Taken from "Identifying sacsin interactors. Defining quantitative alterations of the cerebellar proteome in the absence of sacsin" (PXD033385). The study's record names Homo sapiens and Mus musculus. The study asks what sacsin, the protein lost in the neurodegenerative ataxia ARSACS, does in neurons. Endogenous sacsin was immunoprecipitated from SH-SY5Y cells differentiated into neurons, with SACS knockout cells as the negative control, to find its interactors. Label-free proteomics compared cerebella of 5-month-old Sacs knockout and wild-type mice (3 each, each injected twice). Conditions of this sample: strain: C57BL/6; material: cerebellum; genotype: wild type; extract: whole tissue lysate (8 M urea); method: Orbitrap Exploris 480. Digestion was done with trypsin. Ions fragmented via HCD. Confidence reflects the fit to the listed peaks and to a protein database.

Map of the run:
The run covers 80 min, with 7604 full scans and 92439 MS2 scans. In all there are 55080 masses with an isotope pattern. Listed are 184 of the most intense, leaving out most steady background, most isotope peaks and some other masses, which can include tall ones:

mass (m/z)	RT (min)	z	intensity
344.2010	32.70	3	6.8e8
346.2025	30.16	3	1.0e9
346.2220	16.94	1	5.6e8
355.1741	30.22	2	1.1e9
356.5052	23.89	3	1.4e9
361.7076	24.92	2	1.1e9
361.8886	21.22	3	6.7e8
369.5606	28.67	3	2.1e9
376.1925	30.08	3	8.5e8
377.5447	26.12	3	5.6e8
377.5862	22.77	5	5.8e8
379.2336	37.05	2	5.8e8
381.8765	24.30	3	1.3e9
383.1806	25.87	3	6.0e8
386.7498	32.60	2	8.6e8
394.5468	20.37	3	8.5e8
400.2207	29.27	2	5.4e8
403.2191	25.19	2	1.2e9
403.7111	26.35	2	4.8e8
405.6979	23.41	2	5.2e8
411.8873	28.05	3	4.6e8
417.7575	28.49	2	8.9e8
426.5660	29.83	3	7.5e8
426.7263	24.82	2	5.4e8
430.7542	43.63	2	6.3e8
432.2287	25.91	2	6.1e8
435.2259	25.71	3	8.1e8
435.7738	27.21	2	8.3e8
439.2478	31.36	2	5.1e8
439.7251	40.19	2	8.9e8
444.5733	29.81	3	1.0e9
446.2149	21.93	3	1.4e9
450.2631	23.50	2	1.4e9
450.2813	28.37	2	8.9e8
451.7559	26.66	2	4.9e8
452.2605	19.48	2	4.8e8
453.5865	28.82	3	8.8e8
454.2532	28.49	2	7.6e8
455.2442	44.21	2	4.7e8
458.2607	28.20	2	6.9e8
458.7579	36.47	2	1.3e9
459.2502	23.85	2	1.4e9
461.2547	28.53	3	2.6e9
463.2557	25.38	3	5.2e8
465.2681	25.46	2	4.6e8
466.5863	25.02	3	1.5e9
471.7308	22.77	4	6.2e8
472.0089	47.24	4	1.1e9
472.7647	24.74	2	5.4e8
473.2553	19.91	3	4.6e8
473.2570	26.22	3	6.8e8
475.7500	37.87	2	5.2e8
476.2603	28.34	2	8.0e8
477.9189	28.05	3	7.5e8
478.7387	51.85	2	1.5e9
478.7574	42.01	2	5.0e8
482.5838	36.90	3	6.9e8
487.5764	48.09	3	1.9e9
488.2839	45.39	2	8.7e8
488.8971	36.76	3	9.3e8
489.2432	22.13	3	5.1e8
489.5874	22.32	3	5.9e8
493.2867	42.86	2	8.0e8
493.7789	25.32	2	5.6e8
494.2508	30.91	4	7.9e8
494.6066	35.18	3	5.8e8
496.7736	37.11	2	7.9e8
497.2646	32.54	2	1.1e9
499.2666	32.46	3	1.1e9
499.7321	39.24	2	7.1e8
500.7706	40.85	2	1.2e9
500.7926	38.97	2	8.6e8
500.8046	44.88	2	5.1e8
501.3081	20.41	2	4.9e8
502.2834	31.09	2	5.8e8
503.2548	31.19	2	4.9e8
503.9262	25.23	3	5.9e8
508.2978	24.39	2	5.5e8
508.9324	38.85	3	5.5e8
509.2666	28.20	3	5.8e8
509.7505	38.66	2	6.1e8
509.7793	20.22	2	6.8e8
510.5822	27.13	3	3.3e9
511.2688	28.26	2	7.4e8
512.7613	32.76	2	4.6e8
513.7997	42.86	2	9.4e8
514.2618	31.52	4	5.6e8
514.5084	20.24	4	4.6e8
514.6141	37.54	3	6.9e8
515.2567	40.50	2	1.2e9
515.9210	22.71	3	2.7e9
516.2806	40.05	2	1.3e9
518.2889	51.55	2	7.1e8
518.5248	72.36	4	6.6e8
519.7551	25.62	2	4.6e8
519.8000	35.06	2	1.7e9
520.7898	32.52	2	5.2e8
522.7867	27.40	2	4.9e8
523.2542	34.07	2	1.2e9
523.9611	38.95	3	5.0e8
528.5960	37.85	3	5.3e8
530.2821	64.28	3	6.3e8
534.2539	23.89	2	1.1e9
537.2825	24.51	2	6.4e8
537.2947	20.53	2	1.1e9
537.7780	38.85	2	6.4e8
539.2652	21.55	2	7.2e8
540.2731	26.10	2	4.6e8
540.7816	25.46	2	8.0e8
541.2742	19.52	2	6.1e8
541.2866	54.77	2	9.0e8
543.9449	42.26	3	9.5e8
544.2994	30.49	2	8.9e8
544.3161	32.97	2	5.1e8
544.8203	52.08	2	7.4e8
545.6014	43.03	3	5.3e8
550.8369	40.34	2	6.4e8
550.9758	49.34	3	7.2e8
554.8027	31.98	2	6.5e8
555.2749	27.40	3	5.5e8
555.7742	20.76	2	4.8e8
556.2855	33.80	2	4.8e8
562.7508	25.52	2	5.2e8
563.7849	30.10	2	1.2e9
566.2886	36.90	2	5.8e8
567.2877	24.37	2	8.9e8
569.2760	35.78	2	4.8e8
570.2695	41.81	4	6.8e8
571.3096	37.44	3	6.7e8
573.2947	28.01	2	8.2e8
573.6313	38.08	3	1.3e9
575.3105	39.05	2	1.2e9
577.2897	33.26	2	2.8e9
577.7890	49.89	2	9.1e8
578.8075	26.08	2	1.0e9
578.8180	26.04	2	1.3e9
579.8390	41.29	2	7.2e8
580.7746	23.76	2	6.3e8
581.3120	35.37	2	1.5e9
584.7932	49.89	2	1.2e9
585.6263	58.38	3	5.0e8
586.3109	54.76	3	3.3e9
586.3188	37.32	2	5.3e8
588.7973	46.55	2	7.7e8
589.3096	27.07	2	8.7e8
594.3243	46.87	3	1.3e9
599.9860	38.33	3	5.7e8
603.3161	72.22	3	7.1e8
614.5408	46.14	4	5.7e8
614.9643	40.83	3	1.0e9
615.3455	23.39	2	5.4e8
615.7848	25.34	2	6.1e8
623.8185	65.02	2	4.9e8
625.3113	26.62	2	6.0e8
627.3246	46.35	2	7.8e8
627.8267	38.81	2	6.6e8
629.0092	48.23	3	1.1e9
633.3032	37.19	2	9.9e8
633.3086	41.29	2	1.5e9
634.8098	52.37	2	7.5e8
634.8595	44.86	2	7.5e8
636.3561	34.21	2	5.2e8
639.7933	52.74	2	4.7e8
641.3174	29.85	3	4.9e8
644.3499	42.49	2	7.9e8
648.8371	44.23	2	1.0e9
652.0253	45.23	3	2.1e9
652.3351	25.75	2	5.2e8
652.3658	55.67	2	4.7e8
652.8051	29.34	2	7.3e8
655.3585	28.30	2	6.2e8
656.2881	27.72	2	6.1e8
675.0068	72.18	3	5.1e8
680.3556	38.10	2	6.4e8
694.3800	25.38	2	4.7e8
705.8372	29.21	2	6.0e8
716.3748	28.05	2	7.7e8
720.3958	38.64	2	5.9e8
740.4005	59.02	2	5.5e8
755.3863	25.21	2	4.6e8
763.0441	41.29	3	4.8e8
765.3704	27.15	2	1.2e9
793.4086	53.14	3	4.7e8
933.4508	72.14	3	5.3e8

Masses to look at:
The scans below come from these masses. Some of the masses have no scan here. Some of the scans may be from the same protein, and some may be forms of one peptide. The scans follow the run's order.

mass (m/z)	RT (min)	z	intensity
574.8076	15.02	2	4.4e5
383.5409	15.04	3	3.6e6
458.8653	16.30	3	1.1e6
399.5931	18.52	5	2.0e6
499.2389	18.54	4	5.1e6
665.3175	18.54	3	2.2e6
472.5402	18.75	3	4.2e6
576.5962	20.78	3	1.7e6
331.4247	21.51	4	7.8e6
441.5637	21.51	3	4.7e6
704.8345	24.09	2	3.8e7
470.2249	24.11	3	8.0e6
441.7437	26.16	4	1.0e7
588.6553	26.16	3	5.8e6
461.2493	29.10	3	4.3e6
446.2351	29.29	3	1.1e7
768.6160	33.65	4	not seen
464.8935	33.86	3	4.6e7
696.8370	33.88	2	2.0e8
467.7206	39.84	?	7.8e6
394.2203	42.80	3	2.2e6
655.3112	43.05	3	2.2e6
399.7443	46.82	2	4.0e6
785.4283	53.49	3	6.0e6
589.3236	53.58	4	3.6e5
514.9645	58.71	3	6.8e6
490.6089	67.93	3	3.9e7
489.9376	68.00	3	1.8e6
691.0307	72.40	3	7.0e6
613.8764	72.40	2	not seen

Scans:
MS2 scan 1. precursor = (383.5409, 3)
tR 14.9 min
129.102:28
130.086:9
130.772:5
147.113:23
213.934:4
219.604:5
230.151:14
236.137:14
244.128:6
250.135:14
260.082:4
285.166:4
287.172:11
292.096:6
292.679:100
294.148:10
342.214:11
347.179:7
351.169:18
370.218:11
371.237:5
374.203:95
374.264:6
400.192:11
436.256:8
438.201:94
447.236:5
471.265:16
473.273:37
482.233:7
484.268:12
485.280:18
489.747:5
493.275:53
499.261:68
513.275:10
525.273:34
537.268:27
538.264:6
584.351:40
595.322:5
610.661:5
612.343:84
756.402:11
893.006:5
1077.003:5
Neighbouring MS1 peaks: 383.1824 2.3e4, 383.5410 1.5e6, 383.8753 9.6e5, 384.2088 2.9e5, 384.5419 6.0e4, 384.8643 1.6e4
Best hit: VNREIVSGM(ox)K
P(correct): 0.99
Source protein: Rho GDP-dissociation inhibitor 1 (Arhgdia, Q99PT1)
Labelled peaks:
  374.20 y_4-CH4SO
  438.20 y_4
  612.34 b_5
  499.26 b_4
  493.28 y_9-CH4SO++
  584.35 a_5
  473.27 y_5-CH4SO
  525.27 y_9++
  129.10 y_1-H2O
  537.27 y_5
  147.11 y_1
  351.17 y_3
  471.27 a_4
  230.15 y_2-CH4SO
  250.14 b_4++
  370.22 b_3
  400.19 internal-NRE
  287.17 y_3-CH4SO
  294.15 y_2
  513.28 internal-NREI
  130.09 y_1-NH3
  482.23 b_4-NH3
  292.10 internal-SGM(ox)
  244.13 internal-VSG
  219.60 y_4++
  595.32 b_5-NH3

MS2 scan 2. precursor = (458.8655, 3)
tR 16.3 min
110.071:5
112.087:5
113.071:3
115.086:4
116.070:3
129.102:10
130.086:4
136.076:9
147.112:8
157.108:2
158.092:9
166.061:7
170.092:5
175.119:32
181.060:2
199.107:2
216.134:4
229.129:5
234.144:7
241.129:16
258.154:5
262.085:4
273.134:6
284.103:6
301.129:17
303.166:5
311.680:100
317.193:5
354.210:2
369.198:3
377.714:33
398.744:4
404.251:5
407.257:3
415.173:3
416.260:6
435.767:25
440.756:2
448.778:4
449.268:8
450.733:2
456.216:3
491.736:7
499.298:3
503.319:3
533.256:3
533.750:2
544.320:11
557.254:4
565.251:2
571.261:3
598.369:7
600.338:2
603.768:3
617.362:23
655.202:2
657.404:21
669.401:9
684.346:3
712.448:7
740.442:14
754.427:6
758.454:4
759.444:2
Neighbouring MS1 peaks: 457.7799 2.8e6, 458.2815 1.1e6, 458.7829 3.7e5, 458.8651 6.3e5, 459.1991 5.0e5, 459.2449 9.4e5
Best hit: NM(ox)MAACDPRHGR
P(correct): 0.95
Source protein: Tubulin beta-4A chain (Tubb4a, Q9D6F9) (or a close relative)
Labelled peaks:
  311.68 y_5++
  175.12 y_1
  158.09 y_1-NH3
  491.74 y_9++
  112.09 imm R-NH3
  110.07 imm H
  303.17 y_5-NH3++
  262.09 b_2
  557.25 y_10++
  369.20 y_3
  456.22 y_8++
  157.11 y_1-H2O

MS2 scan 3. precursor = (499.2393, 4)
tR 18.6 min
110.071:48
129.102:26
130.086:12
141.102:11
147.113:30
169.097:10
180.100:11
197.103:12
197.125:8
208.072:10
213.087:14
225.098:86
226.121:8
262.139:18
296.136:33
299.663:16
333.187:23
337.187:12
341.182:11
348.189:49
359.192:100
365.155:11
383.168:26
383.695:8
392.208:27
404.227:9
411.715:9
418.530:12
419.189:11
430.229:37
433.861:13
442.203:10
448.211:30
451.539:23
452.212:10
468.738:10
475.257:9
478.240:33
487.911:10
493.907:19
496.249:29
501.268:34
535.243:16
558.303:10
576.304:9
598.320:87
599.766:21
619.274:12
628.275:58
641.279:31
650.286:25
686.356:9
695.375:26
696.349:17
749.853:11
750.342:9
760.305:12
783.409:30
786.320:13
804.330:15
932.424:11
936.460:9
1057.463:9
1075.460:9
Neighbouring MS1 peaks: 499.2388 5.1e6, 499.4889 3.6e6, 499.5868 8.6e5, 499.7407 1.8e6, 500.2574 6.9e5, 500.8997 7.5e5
Best hit: SHASLPSDHHETPPAAPDK
P(correct): 0.99
Source protein: Neural cell adhesion molecule L1-like protein (Chl1, P70232)
Labelled peaks:
  359.19 y_3
  598.32 y_6
  225.10 b_2
  348.19 y_7++
  110.07 imm H
  430.23 y_4
  501.27 y_5
  296.14 b_3
  478.24 b_5-H2O
  641.28 b_12-H2O++
  147.11 y_1
  496.25 b_5
  695.38 y_7
  383.17 b_4
  129.10 y_1-H2O
  650.29 b_12++
  599.77 b_11++
  262.14 y_2
  535.24 b_10++
  299.66 y_6++
  213.09 internal-PD
  433.86 b_12+++
  197.10 a_2
  337.19 internal-PPAA
  130.09 y_1-NH3
  341.18 y_3-H2O
  365.16 b_4-H2O
  749.85 y_14++
  932.42 b_9
  180.10 y_3++
  141.10 internal-PA-CO
  169.10 internal-PA
  452.21 internal-PAAPD

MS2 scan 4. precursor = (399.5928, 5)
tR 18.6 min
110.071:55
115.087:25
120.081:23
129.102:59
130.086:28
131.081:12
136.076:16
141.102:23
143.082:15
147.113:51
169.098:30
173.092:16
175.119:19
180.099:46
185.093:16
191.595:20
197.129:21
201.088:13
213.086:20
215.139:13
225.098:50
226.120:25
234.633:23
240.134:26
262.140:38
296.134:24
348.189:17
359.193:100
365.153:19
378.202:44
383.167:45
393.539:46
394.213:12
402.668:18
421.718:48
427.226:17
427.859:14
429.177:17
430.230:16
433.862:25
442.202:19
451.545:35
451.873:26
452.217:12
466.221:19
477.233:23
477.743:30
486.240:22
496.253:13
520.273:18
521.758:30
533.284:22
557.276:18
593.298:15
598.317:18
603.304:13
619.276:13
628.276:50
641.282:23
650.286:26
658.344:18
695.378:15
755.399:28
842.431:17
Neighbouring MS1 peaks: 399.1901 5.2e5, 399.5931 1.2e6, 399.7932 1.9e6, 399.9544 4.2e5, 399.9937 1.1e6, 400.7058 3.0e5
Same neutral mass as scan 3, at another charge and at about the same time. Shared peaks include that scan's y_1, y_2, y_3, y_3++, y_4, y_6, y_7 and y_7++.
Best hit: SHASLPSDHHETPPAAPDK
P(correct): 0.99
Source protein: Neural cell adhesion molecule L1-like protein (Chl1, P70232)
Labelled peaks:
  359.19 y_3
  129.10 y_1-H2O
  110.07 imm H
  147.11 y_1
  225.10 b_2
  180.10 y_3++
  383.17 b_4
  262.14 y_2
  130.09 y_1-NH3
  650.29 b_12++
  240.13 internal-PAA
  433.86 b_12+++
  296.13 b_3
  641.28 b_12-H2O++
  365.15 b_4-H2O
  598.32 y_6
  348.19 y_7++
  430.23 y_4
  695.38 y_7
  593.30 b_6
  496.25 b_5

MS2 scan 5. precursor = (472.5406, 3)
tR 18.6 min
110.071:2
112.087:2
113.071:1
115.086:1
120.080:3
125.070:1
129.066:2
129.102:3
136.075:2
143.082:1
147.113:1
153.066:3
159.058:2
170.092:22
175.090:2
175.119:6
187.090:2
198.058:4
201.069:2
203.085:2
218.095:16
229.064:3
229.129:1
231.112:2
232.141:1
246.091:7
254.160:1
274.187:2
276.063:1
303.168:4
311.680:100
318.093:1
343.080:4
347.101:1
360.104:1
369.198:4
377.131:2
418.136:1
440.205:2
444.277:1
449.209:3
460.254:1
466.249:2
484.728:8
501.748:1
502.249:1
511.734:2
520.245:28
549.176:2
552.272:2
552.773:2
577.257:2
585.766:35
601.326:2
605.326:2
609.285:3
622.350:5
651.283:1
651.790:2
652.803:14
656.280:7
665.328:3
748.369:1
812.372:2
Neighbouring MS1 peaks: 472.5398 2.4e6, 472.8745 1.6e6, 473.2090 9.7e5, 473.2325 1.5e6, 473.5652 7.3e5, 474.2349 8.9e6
Relative to scan 2, this peptide measures about 41.03 Da heavier. The peaks in common include that scan's y_1, y_3 and y_5++.
Best hit: NMMAAC(cam)DPRHGR
P(correct): 0.99
Source protein: Tubulin beta-4A chain (Tubb4a, Q9D6F9) (or a close relative)
Labelled peaks:
  311.68 y_5++
  585.77 y_10++
  520.25 y_9++
  218.10 a_2
  484.73 y_8++
  246.09 b_2
  175.12 y_1
  622.35 y_5
  303.17 y_5-NH3++
  369.20 y_3
  229.06 b_2-NH3
  449.21 y_7++
  577.26 y_10-NH3++
  605.33 y_5-NH3
  377.13 b_3
  110.07 imm H
  511.73 y_9-NH3++
  651.79 y_11++ M+1
  112.09 imm R-NH3
  175.09 internal-MA-CO
  440.21 y_7-H2O++
  203.09 internal-MA
  651.28 y_11++
  254.16 internal-PR
  276.06 internal-C(cam)D
  418.14 internal-AAC(cam)D
  115.09 internal-AA-CO
  347.10 internal-AC(cam)D
  232.14 y_2
  143.08 internal-AA
  360.10 b_3-NH3

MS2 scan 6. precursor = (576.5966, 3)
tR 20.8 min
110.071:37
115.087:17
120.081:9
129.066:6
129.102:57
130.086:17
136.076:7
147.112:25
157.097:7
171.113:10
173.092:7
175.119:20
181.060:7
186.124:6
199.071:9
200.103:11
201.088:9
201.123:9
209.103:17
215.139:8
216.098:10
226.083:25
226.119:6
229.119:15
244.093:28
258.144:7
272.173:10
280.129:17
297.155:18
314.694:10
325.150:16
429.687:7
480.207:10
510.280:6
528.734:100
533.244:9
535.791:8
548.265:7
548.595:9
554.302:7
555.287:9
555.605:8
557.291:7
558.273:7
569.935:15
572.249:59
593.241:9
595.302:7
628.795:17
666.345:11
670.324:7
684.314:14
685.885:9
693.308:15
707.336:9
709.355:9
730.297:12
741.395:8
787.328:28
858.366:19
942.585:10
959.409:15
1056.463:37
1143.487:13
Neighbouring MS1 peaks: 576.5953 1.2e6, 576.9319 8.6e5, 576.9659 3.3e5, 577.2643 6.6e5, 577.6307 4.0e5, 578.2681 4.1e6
Best hit: ENVELSPTAGHC(cam)NSGR
P(correct): 0.99
Source protein: Neurofibromin (Nf1, Q04690)
Labelled peaks:
  528.73 y_10++
  572.25 y_11++
  110.07 imm H
  1056.46 y_10
  244.09 b_2
  787.33 y_7
  226.08 b_2-H2O
  175.12 y_1
  858.37 y_8
  628.80 y_12++
  325.15 b_3-H2O
  693.31 y_13++
  959.41 y_9
  229.12 internal-VE
  684.31 y_13-H2O++
  1143.49 y_11
  730.30 y_6
  480.21 y_9++
  216.10 a_2
  593.24 y_5
  201.12 internal-LS
  429.69 y_8++
  173.09 internal-TA
  129.07 internal-AG

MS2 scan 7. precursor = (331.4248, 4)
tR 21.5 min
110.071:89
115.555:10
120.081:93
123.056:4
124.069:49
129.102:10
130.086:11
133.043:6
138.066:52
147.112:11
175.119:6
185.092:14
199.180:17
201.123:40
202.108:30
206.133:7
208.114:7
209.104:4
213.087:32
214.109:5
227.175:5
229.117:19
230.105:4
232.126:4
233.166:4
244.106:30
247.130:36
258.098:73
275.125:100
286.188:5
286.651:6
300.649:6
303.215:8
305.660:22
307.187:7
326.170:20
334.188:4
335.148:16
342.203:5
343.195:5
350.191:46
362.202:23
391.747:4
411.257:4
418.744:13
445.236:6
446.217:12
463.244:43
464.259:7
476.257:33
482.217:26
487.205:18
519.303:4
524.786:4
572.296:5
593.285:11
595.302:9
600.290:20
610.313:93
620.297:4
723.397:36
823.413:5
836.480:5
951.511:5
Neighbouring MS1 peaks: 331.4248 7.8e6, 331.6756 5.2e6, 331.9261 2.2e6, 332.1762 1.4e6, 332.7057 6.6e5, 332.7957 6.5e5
Best hit: HHPDLIFC(cam)RK
P(correct): 0.99
Source protein: PHD finger-like domain-containing protein 5A (Phf5a, P83870)
Labelled peaks:
  275.13 b_2
  610.31 y_4
  120.08 imm F
  110.07 imm H
  138.07 b_2++
  350.19 y_8+++
  463.24 y_3
  201.12 internal-DL-CO
  723.40 y_5
  247.13 a_2
  476.26 y_7++
  213.09 internal-PD
  244.11 b_4++
  362.20 y_5++
  305.66 y_4++
  600.29 b_5
  326.17 internal-PDL
  229.12 internal-DL
  487.21 b_4
  199.18 internal-LI-CO
  185.09 internal-PD-CO
  418.74 y_6++
  446.22 y_3-NH3
  147.11 y_1
  130.09 y_1-NH3
  593.29 y_4-NH3
  129.10 y_1-H2O
  303.22 y_2
  133.04 imm C(cam)
  300.65 b_5++
  445.24 y_3-H2O
  836.48 y_6
  951.51 y_7
  227.18 internal-LI
  572.30 a_5
  286.19 y_2-NH3
  342.20 internal-DLI
  524.79 y_8++
  232.13 y_3++

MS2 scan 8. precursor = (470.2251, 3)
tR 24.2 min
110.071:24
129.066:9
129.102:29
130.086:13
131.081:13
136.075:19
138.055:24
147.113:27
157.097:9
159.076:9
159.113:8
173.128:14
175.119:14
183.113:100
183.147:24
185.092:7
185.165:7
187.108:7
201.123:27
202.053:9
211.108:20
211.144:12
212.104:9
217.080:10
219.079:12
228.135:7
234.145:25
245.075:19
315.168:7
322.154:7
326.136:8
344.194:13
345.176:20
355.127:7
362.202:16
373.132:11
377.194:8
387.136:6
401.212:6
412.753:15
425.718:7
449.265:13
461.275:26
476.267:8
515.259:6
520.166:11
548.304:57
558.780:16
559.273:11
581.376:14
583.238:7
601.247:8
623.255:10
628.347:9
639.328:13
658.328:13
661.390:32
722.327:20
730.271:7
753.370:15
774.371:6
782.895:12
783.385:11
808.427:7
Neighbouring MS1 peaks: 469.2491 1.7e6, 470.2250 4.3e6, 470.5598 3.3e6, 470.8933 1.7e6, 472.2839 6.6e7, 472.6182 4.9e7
Best hit: EVDEQM(ox)LSVQSK
P(correct): 0.99
Source protein: Tubulin beta-4A chain (Tubb4a, Q9D6F9)
Labelled peaks:
  548.30 y_5
  661.39 y_6
  129.10 y_1-H2O
  201.12 a_2
  147.11 y_1
  461.28 y_4
  234.15 y_2
  211.11 b_2-H2O
  345.18 y_3-NH3
  362.20 y_3
  130.09 y_1-NH3
  344.19 y_3-H2O
  601.25 b_5
  326.14 b_3-H2O
  583.24 b_5-H2O
  315.17 internal-SVQ
  808.43 y_7
  730.27 b_6-H2O

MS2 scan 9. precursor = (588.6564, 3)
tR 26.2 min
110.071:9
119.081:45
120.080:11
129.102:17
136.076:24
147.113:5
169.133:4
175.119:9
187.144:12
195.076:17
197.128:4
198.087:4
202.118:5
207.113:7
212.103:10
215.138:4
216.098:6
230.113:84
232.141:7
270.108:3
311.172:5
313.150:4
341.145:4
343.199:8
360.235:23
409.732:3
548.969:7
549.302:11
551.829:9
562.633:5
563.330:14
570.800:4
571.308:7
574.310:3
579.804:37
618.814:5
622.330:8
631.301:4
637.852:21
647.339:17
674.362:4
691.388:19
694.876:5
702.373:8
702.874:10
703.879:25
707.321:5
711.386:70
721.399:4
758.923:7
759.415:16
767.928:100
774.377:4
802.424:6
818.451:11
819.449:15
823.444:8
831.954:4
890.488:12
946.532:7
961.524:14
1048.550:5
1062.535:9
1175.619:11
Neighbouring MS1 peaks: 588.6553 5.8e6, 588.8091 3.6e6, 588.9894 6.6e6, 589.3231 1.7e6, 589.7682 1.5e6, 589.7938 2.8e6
Best hit: TQIFGDRKPVFDGRK
P(correct): 0.99
Source protein: Protein argonaute-2 (Ago2, Q8CJG0)
Labelled peaks:
  767.93 y_13++
  230.11 b_2
  711.39 y_12++
  360.24 y_3
  637.85 y_11++
  129.10 y_1-H2O
  759.42 y_13-NH3++
  818.45 y_7
  120.08 imm F
  212.10 b_2-H2O
  551.83 y_9++
  343.20 b_3
  823.44 y_14-NH3++
  622.33 y_5
  758.92 y_13-H2O++
  202.12 a_2
  147.11 y_1
  721.40 y_6
  831.95 y_14++
  197.13 internal-PV
  169.13 internal-PV-CO
  409.73 y_7++

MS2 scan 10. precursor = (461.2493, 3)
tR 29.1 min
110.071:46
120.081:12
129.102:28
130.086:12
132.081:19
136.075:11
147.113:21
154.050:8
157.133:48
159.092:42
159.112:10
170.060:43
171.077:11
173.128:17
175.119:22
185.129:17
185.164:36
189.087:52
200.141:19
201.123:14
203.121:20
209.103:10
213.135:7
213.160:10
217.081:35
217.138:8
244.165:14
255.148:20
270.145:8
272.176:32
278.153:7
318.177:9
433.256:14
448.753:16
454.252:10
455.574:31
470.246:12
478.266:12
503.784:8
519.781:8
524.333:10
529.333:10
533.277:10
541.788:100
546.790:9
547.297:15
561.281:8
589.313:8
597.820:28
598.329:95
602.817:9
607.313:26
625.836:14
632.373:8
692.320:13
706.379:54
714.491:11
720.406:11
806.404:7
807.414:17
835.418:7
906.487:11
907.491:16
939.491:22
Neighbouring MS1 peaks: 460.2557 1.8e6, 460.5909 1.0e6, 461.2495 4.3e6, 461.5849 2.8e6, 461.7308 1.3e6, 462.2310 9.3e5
Best hit: WIADRTDVHIR
P(correct): 0.99
Source protein: Dolichyl-diphosphooligosaccharide--protein glycosyltransferase subunit TUSC3 (Tusc3, Q8BTV1)
Labelled peaks:
  541.79 y_9++
  598.33 y_10++
  110.07 imm H
  159.09 imm W
  272.18 a_2
  455.57 precursor-NH3+++
  175.12 y_1
  448.75 y_7++
  524.33 y_4
  533.28 y_9-NH3++
  213.14 y_3++

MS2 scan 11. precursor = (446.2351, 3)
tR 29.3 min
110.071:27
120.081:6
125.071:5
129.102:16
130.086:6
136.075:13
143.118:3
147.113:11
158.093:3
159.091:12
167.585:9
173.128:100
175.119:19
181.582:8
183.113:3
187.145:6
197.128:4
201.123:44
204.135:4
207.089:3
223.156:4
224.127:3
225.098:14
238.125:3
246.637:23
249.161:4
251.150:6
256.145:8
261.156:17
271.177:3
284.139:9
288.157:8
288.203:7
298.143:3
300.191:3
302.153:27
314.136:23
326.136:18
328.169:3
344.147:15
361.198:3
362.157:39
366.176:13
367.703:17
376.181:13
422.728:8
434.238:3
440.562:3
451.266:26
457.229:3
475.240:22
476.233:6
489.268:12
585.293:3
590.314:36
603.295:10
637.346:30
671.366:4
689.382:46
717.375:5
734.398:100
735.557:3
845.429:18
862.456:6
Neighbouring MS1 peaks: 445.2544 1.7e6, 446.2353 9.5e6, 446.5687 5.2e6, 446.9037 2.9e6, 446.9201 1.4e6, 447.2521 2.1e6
Best hit: HSHIQPWYLR
P(correct): 0.99
Source protein: Prostaglandin E synthase 2 (Ptges2, Q8BWM0)
Labelled peaks:
  734.40 y_5
  362.16 b_3
  637.35 y_4
  302.15 b_5++
  110.07 imm H
  451.27 y_3
  475.24 b_4
  175.12 y_1
  845.43 y_6-NH3
  367.70 y_5++
  344.15 b_3-H2O
  225.10 b_2
  136.08 imm Y
  159.09 imm W
  603.30 b_5
  284.14 internal-PW
  256.15 internal-PW-CO
  181.58 b_3++
  288.20 y_2
  251.15 internal-HI
  862.46 y_6
  717.38 y_5-NH3
  223.16 internal-HI-CO
  271.18 y_2-NH3
  238.13 b_4++
  434.24 y_3-NH3
  457.23 b_4-H2O
  158.09 y_1-NH3
  585.29 b_5-H2O
  440.56 precursor-NH3+++
  207.09 b_2-H2O
Apparently also in the isolation window: SIVTLDGGK/2 at m/z 445.25, with y_1 147.11, b_2 201.12, y_2 204.14, y_3 261.16, b_3 300.19, y_4 376.18, y_5 489.27, y_6 590.31, y_7 689.38

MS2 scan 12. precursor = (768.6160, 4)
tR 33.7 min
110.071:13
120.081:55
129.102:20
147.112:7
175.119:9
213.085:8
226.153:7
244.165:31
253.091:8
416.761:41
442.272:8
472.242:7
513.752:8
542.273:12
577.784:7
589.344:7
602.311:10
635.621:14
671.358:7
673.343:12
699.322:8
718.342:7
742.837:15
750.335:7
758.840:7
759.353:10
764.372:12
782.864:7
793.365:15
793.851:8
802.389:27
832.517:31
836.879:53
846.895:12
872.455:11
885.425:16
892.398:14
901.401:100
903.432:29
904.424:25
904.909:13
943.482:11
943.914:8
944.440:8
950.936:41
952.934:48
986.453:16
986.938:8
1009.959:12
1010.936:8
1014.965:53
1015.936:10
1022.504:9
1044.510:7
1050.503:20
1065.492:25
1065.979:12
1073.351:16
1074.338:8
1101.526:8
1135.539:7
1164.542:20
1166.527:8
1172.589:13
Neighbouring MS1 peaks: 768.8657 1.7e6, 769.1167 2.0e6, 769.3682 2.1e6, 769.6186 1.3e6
Best hit: RVSVC(cam)AETFNPDEEEEDNDPRVVHPK as its M+3 isotope
P(correct): 0.90
Source protein: cAMP-dependent protein kinase type II-alpha regulatory subunit (Prkar2a, P12367)
Labelled peaks:
  120.08 b_2-NH3++
  952.93 y_16++
  416.76 y_7++
  832.52 y_7
  244.17 y_2
  903.43 b_8
  802.39 b_7
  904.42 y_15++
  1164.54 b_10
  129.10 y_1-H2O
  1050.50 b_9
  885.43 b_8-H2O
  635.62 y_16+++
  110.07 imm H
  846.90 y_14++
  1009.96 y_17++
  673.34 b_6
  602.31 b_5
  1022.50 a_9
  213.09 internal-PD
  442.27 b_4
  943.91 y_16-H2O++
  147.11 y_1
  226.15 y_2-H2O

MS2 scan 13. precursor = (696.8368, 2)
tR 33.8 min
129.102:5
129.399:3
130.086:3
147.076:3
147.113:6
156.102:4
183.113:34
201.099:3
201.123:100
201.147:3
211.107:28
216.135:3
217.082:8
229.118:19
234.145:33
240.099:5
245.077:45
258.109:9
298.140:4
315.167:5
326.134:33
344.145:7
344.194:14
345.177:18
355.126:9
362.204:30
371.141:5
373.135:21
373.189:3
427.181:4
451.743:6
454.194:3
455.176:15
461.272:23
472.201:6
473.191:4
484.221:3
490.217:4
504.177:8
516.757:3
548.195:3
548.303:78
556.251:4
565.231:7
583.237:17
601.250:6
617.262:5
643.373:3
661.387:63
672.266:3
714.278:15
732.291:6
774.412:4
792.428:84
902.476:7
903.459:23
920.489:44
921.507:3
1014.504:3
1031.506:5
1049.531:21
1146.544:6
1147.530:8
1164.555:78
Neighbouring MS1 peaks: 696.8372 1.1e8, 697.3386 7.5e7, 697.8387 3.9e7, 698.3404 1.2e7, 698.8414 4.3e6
Relative to scan 8, the neutral mass is about 15.99 Da lighter. The peaks in common include that scan's b_5, y_1, y_2, y_3, y_4, y_5 and y_6. Shifted by that mass: scan 8's y_7 to 792.43.
Best hit: EVDEQMLSVQSK
P(correct): 0.99
Source protein: Tubulin beta-4A chain (Tubb4a, Q9D6F9)
Labelled peaks:
  201.12 a_2
  792.43 y_7
  548.30 y_5
  1164.56 y_10
  661.39 y_6
  245.08 internal-DE
  920.49 y_8
  234.15 y_2
  326.13 b_3-H2O
  362.20 y_3
  211.11 b_2-H2O
  903.46 y_8-NH3
  461.27 y_4
  373.14 internal-DEQ
  1049.53 y_9
  229.12 b_2
  345.18 y_3-NH3
  583.24 b_5-H2O
  455.18 b_4-H2O
  714.28 b_6-H2O
  344.19 y_3-H2O
  355.13 internal-DEQ-H2O
  258.11 internal-EQ
  217.08 internal-DE-CO
  504.18 internal-DEQM
  1147.53 y_10-NH3
  344.15 b_3
  902.48 y_8-H2O
  472.20 internal-VDEQ
  732.29 b_6
  147.11 y_1
  601.25 b_5
  1146.54 y_10-H2O
  451.74 y_8-H2O++
  240.10 internal-EQ-H2O
  129.10 y_1-H2O
  315.17 internal-SVQ
  774.41 y_7-H2O
  473.19 b_4
  216.14 y_2-H2O
  643.37 y_6-H2O
  373.19 internal-QML
  130.09 y_1-NH3
  516.76 y_9-NH3++

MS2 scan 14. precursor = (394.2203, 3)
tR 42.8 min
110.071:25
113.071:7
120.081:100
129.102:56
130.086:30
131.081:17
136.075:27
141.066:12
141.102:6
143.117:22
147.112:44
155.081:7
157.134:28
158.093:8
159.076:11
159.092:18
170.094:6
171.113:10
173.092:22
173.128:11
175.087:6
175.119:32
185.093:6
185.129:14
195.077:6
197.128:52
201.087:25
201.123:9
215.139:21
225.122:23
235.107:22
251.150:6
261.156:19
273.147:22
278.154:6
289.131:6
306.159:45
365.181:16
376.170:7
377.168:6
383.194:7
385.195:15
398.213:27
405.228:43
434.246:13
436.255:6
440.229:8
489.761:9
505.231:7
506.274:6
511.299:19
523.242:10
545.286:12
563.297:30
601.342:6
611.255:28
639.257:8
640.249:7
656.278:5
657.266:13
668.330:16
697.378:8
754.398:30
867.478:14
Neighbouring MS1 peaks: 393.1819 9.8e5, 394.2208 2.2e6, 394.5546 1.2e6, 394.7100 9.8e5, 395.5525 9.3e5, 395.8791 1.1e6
Best hit: LAELGWLHNK
P(correct): 0.99
Source protein: Gamma-tubulin complex component 3 (Tubgcp3, P58854)
Labelled peaks:
  129.10 y_1-H2O
  147.11 y_1
  754.40 y_6
  130.09 y_1-NH3
  157.13 a_2
  398.21 y_3
  110.07 imm H
  261.16 y_2
  511.30 y_4
  159.09 imm W
  131.08 y_2++
  185.13 b_2
  867.48 y_7
  434.25 y_7++
  489.76 y_8-H2O++
  697.38 y_5

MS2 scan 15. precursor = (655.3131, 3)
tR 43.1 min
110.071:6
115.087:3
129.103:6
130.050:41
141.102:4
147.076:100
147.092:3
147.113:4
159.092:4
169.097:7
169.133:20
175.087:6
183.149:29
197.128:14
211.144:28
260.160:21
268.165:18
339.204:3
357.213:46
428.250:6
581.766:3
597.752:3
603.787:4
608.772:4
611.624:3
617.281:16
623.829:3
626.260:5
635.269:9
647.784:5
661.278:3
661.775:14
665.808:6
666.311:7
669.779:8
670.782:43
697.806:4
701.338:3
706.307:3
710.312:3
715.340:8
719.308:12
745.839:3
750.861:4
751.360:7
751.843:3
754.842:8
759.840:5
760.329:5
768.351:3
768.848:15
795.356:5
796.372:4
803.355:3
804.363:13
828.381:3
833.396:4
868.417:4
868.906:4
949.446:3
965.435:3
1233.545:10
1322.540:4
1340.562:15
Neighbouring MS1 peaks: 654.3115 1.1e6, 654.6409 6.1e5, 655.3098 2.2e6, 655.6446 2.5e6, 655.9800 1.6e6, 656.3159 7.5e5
Best hit: W(ox)QNVHFHC(cam)SGAPVAPLQ
P(correct): 0.45
Other contenders: WQNVH(ox)FHC(cam)SGAPVAPLQ, probability 0.15; WQNVHFH(ox)C(cam)SGAPVAPLQ, probability 0.10; something unlisted, probability 0.30
Source protein: Calcium/calmodulin-dependent protein kinase type II subunit beta (Camk2b, P28652), if the peptide is right
Labelled peaks, assuming the first:
  147.08 y_1
  357.21 y_3
  670.78 b_11++
  130.05 y_1-NH3
  183.15 internal-PL-CO
  211.14 internal-PL
  260.16 y_2
  169.13 internal-PV-CO
  268.17 internal-APV
  1340.56 b_11
  768.85 b_13++
  197.13 internal-PV
  661.78 b_11-H2O++
  804.36 b_14++
  719.31 b_12++
  635.27 b_10++
  169.10 internal-AP
  428.25 y_4
  110.07 imm H
  175.09 a_1
  759.84 b_13-H2O++
  760.33 b_13-NH3++
  795.36 b_14-H2O++
  626.26 b_10-H2O++
  1322.54 b_11-H2O
  159.09 imm W
  141.10 internal-AP-CO
  828.38 b_6
  965.44 b_7
  597.75 b_9-H2O++
  339.20 y_3-H2O

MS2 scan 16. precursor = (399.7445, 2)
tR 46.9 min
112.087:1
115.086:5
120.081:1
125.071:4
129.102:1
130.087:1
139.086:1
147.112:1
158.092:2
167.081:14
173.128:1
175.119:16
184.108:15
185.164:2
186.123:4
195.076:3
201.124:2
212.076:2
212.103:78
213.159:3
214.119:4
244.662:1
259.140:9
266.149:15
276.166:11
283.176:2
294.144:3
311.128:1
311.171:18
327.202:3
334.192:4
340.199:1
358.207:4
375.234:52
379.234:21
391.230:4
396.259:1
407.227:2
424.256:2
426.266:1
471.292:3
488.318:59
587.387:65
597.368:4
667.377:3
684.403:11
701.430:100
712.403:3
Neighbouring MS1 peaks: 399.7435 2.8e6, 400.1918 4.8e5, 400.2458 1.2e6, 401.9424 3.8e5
Best hit: PNVIVTR
P(correct): 0.99
Source protein: Rho GDP-dissociation inhibitor 1 (Arhgdia, Q99PT1)
Labelled peaks:
  701.43 y_6
  212.10 b_2
  587.39 y_5
  488.32 y_4
  375.23 y_3
  311.17 b_3
  175.12 y_1
  184.11 a_2
  684.40 y_6-NH3
  276.17 y_2
  259.14 y_2-NH3
  186.12 internal-NV-CO
  358.21 y_3-NH3
  391.23 precursor-NH3++
  214.12 internal-NV
  294.14 b_3-NH3
  471.29 y_4-NH3
  213.16 internal-VI
  327.20 internal-NVI
  195.08 b_2-NH3
  185.16 internal-VI-CO
  158.09 y_1-NH3
  201.12 internal-VT
  424.26 b_4
  283.18 a_3
  407.23 b_4-NH3
  173.13 internal-VT-CO
  244.66 y_4++
  396.26 a_4
  112.09 imm R-NH3

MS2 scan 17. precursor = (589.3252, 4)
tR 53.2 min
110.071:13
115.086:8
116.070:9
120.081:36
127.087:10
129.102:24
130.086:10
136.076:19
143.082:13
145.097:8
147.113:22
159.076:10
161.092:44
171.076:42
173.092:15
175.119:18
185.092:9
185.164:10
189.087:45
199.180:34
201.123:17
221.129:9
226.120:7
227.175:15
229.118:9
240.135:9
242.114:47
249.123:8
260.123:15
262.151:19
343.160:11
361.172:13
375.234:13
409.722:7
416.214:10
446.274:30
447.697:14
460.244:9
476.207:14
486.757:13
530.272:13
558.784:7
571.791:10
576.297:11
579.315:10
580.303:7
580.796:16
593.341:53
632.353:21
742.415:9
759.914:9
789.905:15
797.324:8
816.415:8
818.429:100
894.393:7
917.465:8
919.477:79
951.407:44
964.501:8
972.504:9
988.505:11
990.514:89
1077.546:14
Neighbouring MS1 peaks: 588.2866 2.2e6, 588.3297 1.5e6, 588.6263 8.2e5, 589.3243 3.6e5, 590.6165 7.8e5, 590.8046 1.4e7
Best hit: GSLPPAALEPQTTVIHNPVDGIK
P(correct): 0.60
Other contenders: something unlisted, probability 0.40
Source protein: Calcium/calmodulin-dependent protein kinase type II subunit beta (Camk2b, P28652), if the peptide is right
Labelled peaks:
  818.43 b_9-H2O
  129.10 y_1-H2O
  147.11 y_1
  110.07 imm H
  130.09 y_1-NH3
  742.42 y_7
  759.91 y_14++
  240.14 b_3-H2O

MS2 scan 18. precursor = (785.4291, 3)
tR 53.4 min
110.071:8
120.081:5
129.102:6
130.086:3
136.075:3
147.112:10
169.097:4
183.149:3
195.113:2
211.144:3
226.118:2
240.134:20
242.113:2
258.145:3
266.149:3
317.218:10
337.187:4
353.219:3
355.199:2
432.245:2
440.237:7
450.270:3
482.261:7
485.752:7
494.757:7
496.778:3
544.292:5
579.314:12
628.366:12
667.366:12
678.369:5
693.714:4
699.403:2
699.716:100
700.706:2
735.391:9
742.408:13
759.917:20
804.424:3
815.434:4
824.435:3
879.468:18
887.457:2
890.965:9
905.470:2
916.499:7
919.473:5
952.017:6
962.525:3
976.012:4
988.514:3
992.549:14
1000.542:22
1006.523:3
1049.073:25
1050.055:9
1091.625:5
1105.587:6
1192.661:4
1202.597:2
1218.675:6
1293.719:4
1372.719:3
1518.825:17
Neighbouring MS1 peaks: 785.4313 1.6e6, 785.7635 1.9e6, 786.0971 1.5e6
Best hit: GSLPPAALEPQTTVIHNPVDGIK
P(correct): 0.99
Source protein: Calcium/calmodulin-dependent protein kinase type II subunit beta (Camk2b, P28652)
Labelled peaks:
  699.72 y_20+++
  1049.07 y_20++
  1000.54 y_19++
  240.13 b_3-H2O
  759.92 y_14++
  879.47 y_8
  1518.83 y_14
  992.55 y_9
  742.41 y_7
  628.37 y_6
  579.31 internal-PPAALE
  317.22 y_3
  147.11 y_1
  110.07 imm H
  482.26 internal-PAALE
  440.24 y_8++
  916.50 y_17++
  129.10 y_1-H2O
  952.02 y_18++
  1091.63 y_10
  815.43 y_15-H2O++
  337.19 b_4-H2O
  1192.66 y_11
  169.10 internal-PA
  1293.72 y_12
  130.09 y_1-NH3
  266.15 internal-PPA
  824.44 y_15++
  258.15 b_3
  496.78 y_9++
  450.27 internal-PPAAL
  353.22 internal-PAAL
  183.15 internal-LP-CO
  211.14 internal-LP
  226.12 internal-PQ
  432.25 y_4
  355.20 b_4
  195.11 internal-PP

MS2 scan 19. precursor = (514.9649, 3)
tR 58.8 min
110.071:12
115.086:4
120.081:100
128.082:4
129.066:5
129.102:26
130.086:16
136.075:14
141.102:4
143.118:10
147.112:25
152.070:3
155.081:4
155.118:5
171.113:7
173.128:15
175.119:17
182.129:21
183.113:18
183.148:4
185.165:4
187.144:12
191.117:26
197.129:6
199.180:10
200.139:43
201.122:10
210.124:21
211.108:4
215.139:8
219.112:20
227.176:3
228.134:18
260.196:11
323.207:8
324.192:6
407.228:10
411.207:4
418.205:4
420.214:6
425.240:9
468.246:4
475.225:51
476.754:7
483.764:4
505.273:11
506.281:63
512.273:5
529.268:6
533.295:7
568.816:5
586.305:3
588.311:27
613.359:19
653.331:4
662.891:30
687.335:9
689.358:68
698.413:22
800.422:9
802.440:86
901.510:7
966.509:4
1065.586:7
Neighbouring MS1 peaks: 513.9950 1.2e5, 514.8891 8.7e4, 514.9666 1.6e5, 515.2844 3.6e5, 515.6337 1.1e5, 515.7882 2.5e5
Best hit: FAVLDRMHSLLIK
P(correct): 0.99
Source protein: Coatomer subunit alpha (Copa, Q8CIE6)
Labelled peaks:
  120.08 imm F
  662.89 y_11++
  191.12 a_2
  129.10 y_1-H2O
  147.11 y_1
  698.41 y_12++
  219.11 b_2
  613.36 y_10++
  130.09 y_1-NH3
  110.07 imm H
  187.14 y_3++
  260.20 y_2
  529.27 b_9++

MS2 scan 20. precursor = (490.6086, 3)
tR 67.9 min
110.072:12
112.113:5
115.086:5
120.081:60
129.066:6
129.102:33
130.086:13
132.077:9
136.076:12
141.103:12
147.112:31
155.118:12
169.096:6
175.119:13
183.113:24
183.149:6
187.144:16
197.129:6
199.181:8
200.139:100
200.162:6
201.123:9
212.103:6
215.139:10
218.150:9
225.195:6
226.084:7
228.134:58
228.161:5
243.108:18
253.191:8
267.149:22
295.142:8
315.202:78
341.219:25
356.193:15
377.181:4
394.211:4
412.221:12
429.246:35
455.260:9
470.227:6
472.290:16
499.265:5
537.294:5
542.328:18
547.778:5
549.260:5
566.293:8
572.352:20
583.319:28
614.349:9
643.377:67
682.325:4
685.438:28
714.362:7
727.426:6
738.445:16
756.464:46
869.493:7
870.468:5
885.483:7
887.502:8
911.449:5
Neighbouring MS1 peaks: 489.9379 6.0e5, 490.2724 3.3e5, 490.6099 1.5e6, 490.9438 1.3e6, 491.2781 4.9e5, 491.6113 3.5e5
Best hit: NLINQMLTINPAK
P(correct): 0.99
Source protein: Calcium/calmodulin-dependent protein kinase type II subunit beta (Camk2b, P28652) (or a close relative)
Labelled peaks:
  200.14 a_2
  315.20 y_3
  643.38 y_6
  228.13 b_2
  756.46 y_7
  429.25 y_4
  129.10 y_1-H2O
  147.11 y_1
  583.32 b_5
  341.22 b_3
  243.11 internal-NQ
  542.33 y_5
  187.14 internal-LT-CO
  738.45 y_7-H2O
  356.19 internal-INQ
  130.09 y_1-NH3
  141.10 internal-PA-CO
  412.22 y_4-NH3
  215.14 internal-LT
  201.12 y_2-NH3
  218.15 y_2
  455.26 b_4
  566.29 b_5-NH3
  887.50 y_8
  869.49 y_8-H2O
  714.36 b_6
  197.13 internal-LT-H2O
  169.10 internal-PA
  212.10 internal-NP
  870.47 y_8-NH3

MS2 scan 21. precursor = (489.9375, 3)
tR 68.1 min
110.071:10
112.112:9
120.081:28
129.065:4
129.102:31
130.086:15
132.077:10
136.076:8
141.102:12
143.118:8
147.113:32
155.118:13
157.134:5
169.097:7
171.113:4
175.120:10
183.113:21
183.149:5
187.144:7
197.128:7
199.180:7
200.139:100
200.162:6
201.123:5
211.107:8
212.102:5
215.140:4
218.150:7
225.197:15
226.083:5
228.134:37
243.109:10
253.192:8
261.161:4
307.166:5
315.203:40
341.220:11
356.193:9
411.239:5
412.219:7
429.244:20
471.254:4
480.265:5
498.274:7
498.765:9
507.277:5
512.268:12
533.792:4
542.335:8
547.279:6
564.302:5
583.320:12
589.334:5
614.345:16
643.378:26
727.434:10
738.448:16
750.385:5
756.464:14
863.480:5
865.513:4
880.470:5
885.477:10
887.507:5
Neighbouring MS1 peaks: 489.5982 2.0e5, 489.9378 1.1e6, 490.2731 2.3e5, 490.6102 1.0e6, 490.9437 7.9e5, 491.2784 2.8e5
Best hit: NLINQM(ox)LT(-h2o)INPAK
P(correct): 0.30
Other contenders: something unlisted, probability 0.70
Source protein: Calcium/calmodulin-dependent protein kinase type II subunit beta (Camk2b, P28652) (or a close relative), if the peptide is right
Labelled peaks:
  200.14 a_2
  315.20 y_3
  228.13 b_2
  147.11 y_1
  129.10 y_1-H2O
  429.24 y_4
  738.45 y_7
  130.09 y_1-NH3
  141.10 internal-PA-CO
  583.32 b_5
  341.22 b_3
  243.11 internal-NQ
  885.48 y_8
  356.19 internal-INQ
  498.77 y_9-NH3++
  211.11 b_2-NH3
  542.34 y_5
  412.22 y_4-NH3
  197.13 internal-LT(-h2o)
  498.27 y_9-H2O++
  169.10 internal-PA
  218.15 y_2
  201.12 y_2-NH3
  564.30 y_10++
  212.10 internal-NP
  507.28 y_9++

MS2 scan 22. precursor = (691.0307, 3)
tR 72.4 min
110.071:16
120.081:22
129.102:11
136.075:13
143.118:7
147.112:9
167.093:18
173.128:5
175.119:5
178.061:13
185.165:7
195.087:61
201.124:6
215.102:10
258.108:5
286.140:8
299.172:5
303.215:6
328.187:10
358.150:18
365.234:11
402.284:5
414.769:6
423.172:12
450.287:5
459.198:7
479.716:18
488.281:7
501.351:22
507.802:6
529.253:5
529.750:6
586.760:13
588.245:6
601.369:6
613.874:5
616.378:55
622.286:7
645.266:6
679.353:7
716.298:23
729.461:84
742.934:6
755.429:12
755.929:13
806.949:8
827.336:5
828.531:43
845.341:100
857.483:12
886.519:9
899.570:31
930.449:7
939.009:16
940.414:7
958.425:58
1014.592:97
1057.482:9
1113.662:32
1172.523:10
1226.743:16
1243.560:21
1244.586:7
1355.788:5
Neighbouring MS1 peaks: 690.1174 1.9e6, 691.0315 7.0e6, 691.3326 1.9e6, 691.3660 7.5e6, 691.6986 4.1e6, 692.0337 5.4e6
Best hit: GHYTEGAELVDAVLDVVRK
P(correct): 0.99
Source protein: Tubulin beta-4A chain (Tubb4a, Q9D6F9) (or a close relative)
Labelled peaks:
  845.34 b_8
  1014.59 y_9
  729.46 y_6
  195.09 b_2
  958.43 b_9
  616.38 y_5
  828.53 y_7
  1113.66 y_10
  899.57 y_8
  716.30 b_7
  501.35 y_4
  1243.56 b_12
  167.09 a_2
  358.15 b_3
  479.72 b_9++
  1226.74 y_11
  939.01 y_17++
  110.07 imm H
  136.08 imm Y
  586.76 b_11++
  857.48 y_16++
  423.17 b_8++
  129.10 y_1-H2O
  365.23 y_6++
  1172.52 b_11
  328.19 internal-LVD
  215.10 internal-VD
  147.11 y_1
  1057.48 b_10
  806.95 y_15++
  286.14 internal-VDA
  940.41 b_9-H2O
  622.29 b_12++
  459.20 b_4
  588.25 b_5
  303.22 y_2
  507.80 y_9++
  414.77 y_7++
  645.27 b_6
  529.75 b_10++ M+1
  827.34 b_8-H2O
  1355.79 y_12
  529.25 b_10++
  258.11 internal-EGA
  613.87 y_11++
  450.29 y_8++
  402.28 y_3

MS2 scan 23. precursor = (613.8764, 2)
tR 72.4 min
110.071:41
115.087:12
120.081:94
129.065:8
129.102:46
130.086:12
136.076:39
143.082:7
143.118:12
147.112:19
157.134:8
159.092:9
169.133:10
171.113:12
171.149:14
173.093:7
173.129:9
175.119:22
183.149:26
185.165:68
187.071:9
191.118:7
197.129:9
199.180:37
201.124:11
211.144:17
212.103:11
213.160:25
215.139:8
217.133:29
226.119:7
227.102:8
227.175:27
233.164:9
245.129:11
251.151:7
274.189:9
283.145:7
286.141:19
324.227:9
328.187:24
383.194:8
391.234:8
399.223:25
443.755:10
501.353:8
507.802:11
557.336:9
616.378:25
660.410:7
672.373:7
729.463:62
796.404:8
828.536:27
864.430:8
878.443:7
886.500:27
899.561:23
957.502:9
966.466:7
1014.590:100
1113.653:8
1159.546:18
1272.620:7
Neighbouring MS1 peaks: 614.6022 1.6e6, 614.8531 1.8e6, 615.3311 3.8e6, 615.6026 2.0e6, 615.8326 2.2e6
Against scan 22, the neutral mass is about 844.33 Da lighter. Recurring here: that scan's y_4, y_5, y_6, y_7, y_8, y_9, y_9++ and y_10. Moved by the same mass: scan 22's b_11 to 328.19 (b_3 here), b_12 to 399.22 (b_4 here).
Best hit: LVDAVLDVVRK
P(correct): 0.99
Source protein: Tubulin beta-4A chain (Tubb4a, Q9D6F9) (or a close relative)
Labelled peaks:
  1014.59 y_9
  185.17 a_2
  729.46 y_6
  129.10 y_1-H2O
  828.54 y_7
  399.22 b_4
  616.38 y_5
  213.16 b_2
  328.19 b_3
  899.56 y_8
  147.11 y_1
  286.14 internal-VDA
  130.09 y_1-NH3
  507.80 y_9++
  557.34 y_10++
  1113.65 y_10
  501.35 y_4

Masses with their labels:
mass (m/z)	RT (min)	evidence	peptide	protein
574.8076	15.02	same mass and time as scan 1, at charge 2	VNREIVSGM(ox)K	Arhgdia
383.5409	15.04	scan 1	VNREIVSGM(ox)K	Arhgdia
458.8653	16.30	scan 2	NM(ox)MAACDPRHGR	Tubb4a (or a close relative)
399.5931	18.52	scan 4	SHASLPSDHHETPPAAPDK	Chl1
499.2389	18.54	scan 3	SHASLPSDHHETPPAAPDK	Chl1
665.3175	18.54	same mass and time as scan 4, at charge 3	SHASLPSDHHETPPAAPDK	Chl1
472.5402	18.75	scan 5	NMMAAC(cam)DPRHGR	Tubb4a (or a close relative)
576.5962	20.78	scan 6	ENVELSPTAGHC(cam)NSGR	Nf1
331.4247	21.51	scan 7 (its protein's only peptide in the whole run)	HHPDLIFC(cam)RK	Phf5a (rests on one peptide)
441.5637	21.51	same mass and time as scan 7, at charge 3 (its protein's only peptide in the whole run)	HHPDLIFC(cam)RK	Phf5a (rests on one peptide)
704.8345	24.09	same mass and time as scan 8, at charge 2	EVDEQM(ox)LSVQSK	Tubb4a
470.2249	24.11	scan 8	EVDEQM(ox)LSVQSK	Tubb4a
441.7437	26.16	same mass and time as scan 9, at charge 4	TQIFGDRKPVFDGRK	Ago2
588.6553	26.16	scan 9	TQIFGDRKPVFDGRK	Ago2
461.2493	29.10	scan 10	WIADRTDVHIR	Tusc3
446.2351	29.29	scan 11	HSHIQPWYLR	Ptges2
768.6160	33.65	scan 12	RVSVC(cam)AETFNPDEEEEDNDPRVVHPK as its M+3 isotope	Prkar2a
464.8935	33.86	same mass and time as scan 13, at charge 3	EVDEQMLSVQSK	Tubb4a
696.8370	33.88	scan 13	EVDEQMLSVQSK	Tubb4a
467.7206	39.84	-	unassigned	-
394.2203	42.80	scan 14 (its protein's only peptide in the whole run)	LAELGWLHNK	Tubgcp3 (rests on one peptide)
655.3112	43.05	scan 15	W(ox)QNVHFHC(cam)SGAPVAPLQ (only a guess)	Camk2b, if the peptide is right
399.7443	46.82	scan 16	PNVIVTR	Arhgdia
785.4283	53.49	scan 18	GSLPPAALEPQTTVIHNPVDGIK	Camk2b
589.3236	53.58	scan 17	GSLPPAALEPQTTVIHNPVDGIK (uncertain)	Camk2b, if the peptide is right
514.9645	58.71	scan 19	FAVLDRMHSLLIK	Copa
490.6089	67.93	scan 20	NLINQMLTINPAK	Camk2b (or a close relative)
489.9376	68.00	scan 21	NLINQM(ox)LT(-h2o)INPAK (only a guess)	Camk2b (or a close relative), if the peptide is right
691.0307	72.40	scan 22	GHYTEGAELVDAVLDVVRK	Tubb4a (or a close relative)
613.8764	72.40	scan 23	LVDAVLDVVRK	Tubb4a (or a close relative)

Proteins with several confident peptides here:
- Scans 1 and 16: 2 peptides of Rho GDP-dissociation inhibitor 1 (Arhgdia, Q99PT1). These scans cover residues 68-74 and 118-127 of its 204 residues.
- Scans 2, 5, 8, 13, 22 and 23: 4 peptides of Tubulin beta-4A chain (Tubb4a, Q9D6F9). These scans cover residues 104-122, 298-309 and 325-336 of its 444 residues. 3 of the peptides could also come from a close relative.
- Scans 18 and 20: 2 peptides of Calcium/calmodulin-dependent protein kinase type II subunit beta (Camk2b, P28652). These scans cover residues 247-259 and 370-392 of its 542 residues. 1 of the peptides could also come from a close relative. Scans 15, 17 and 21 may belong here too.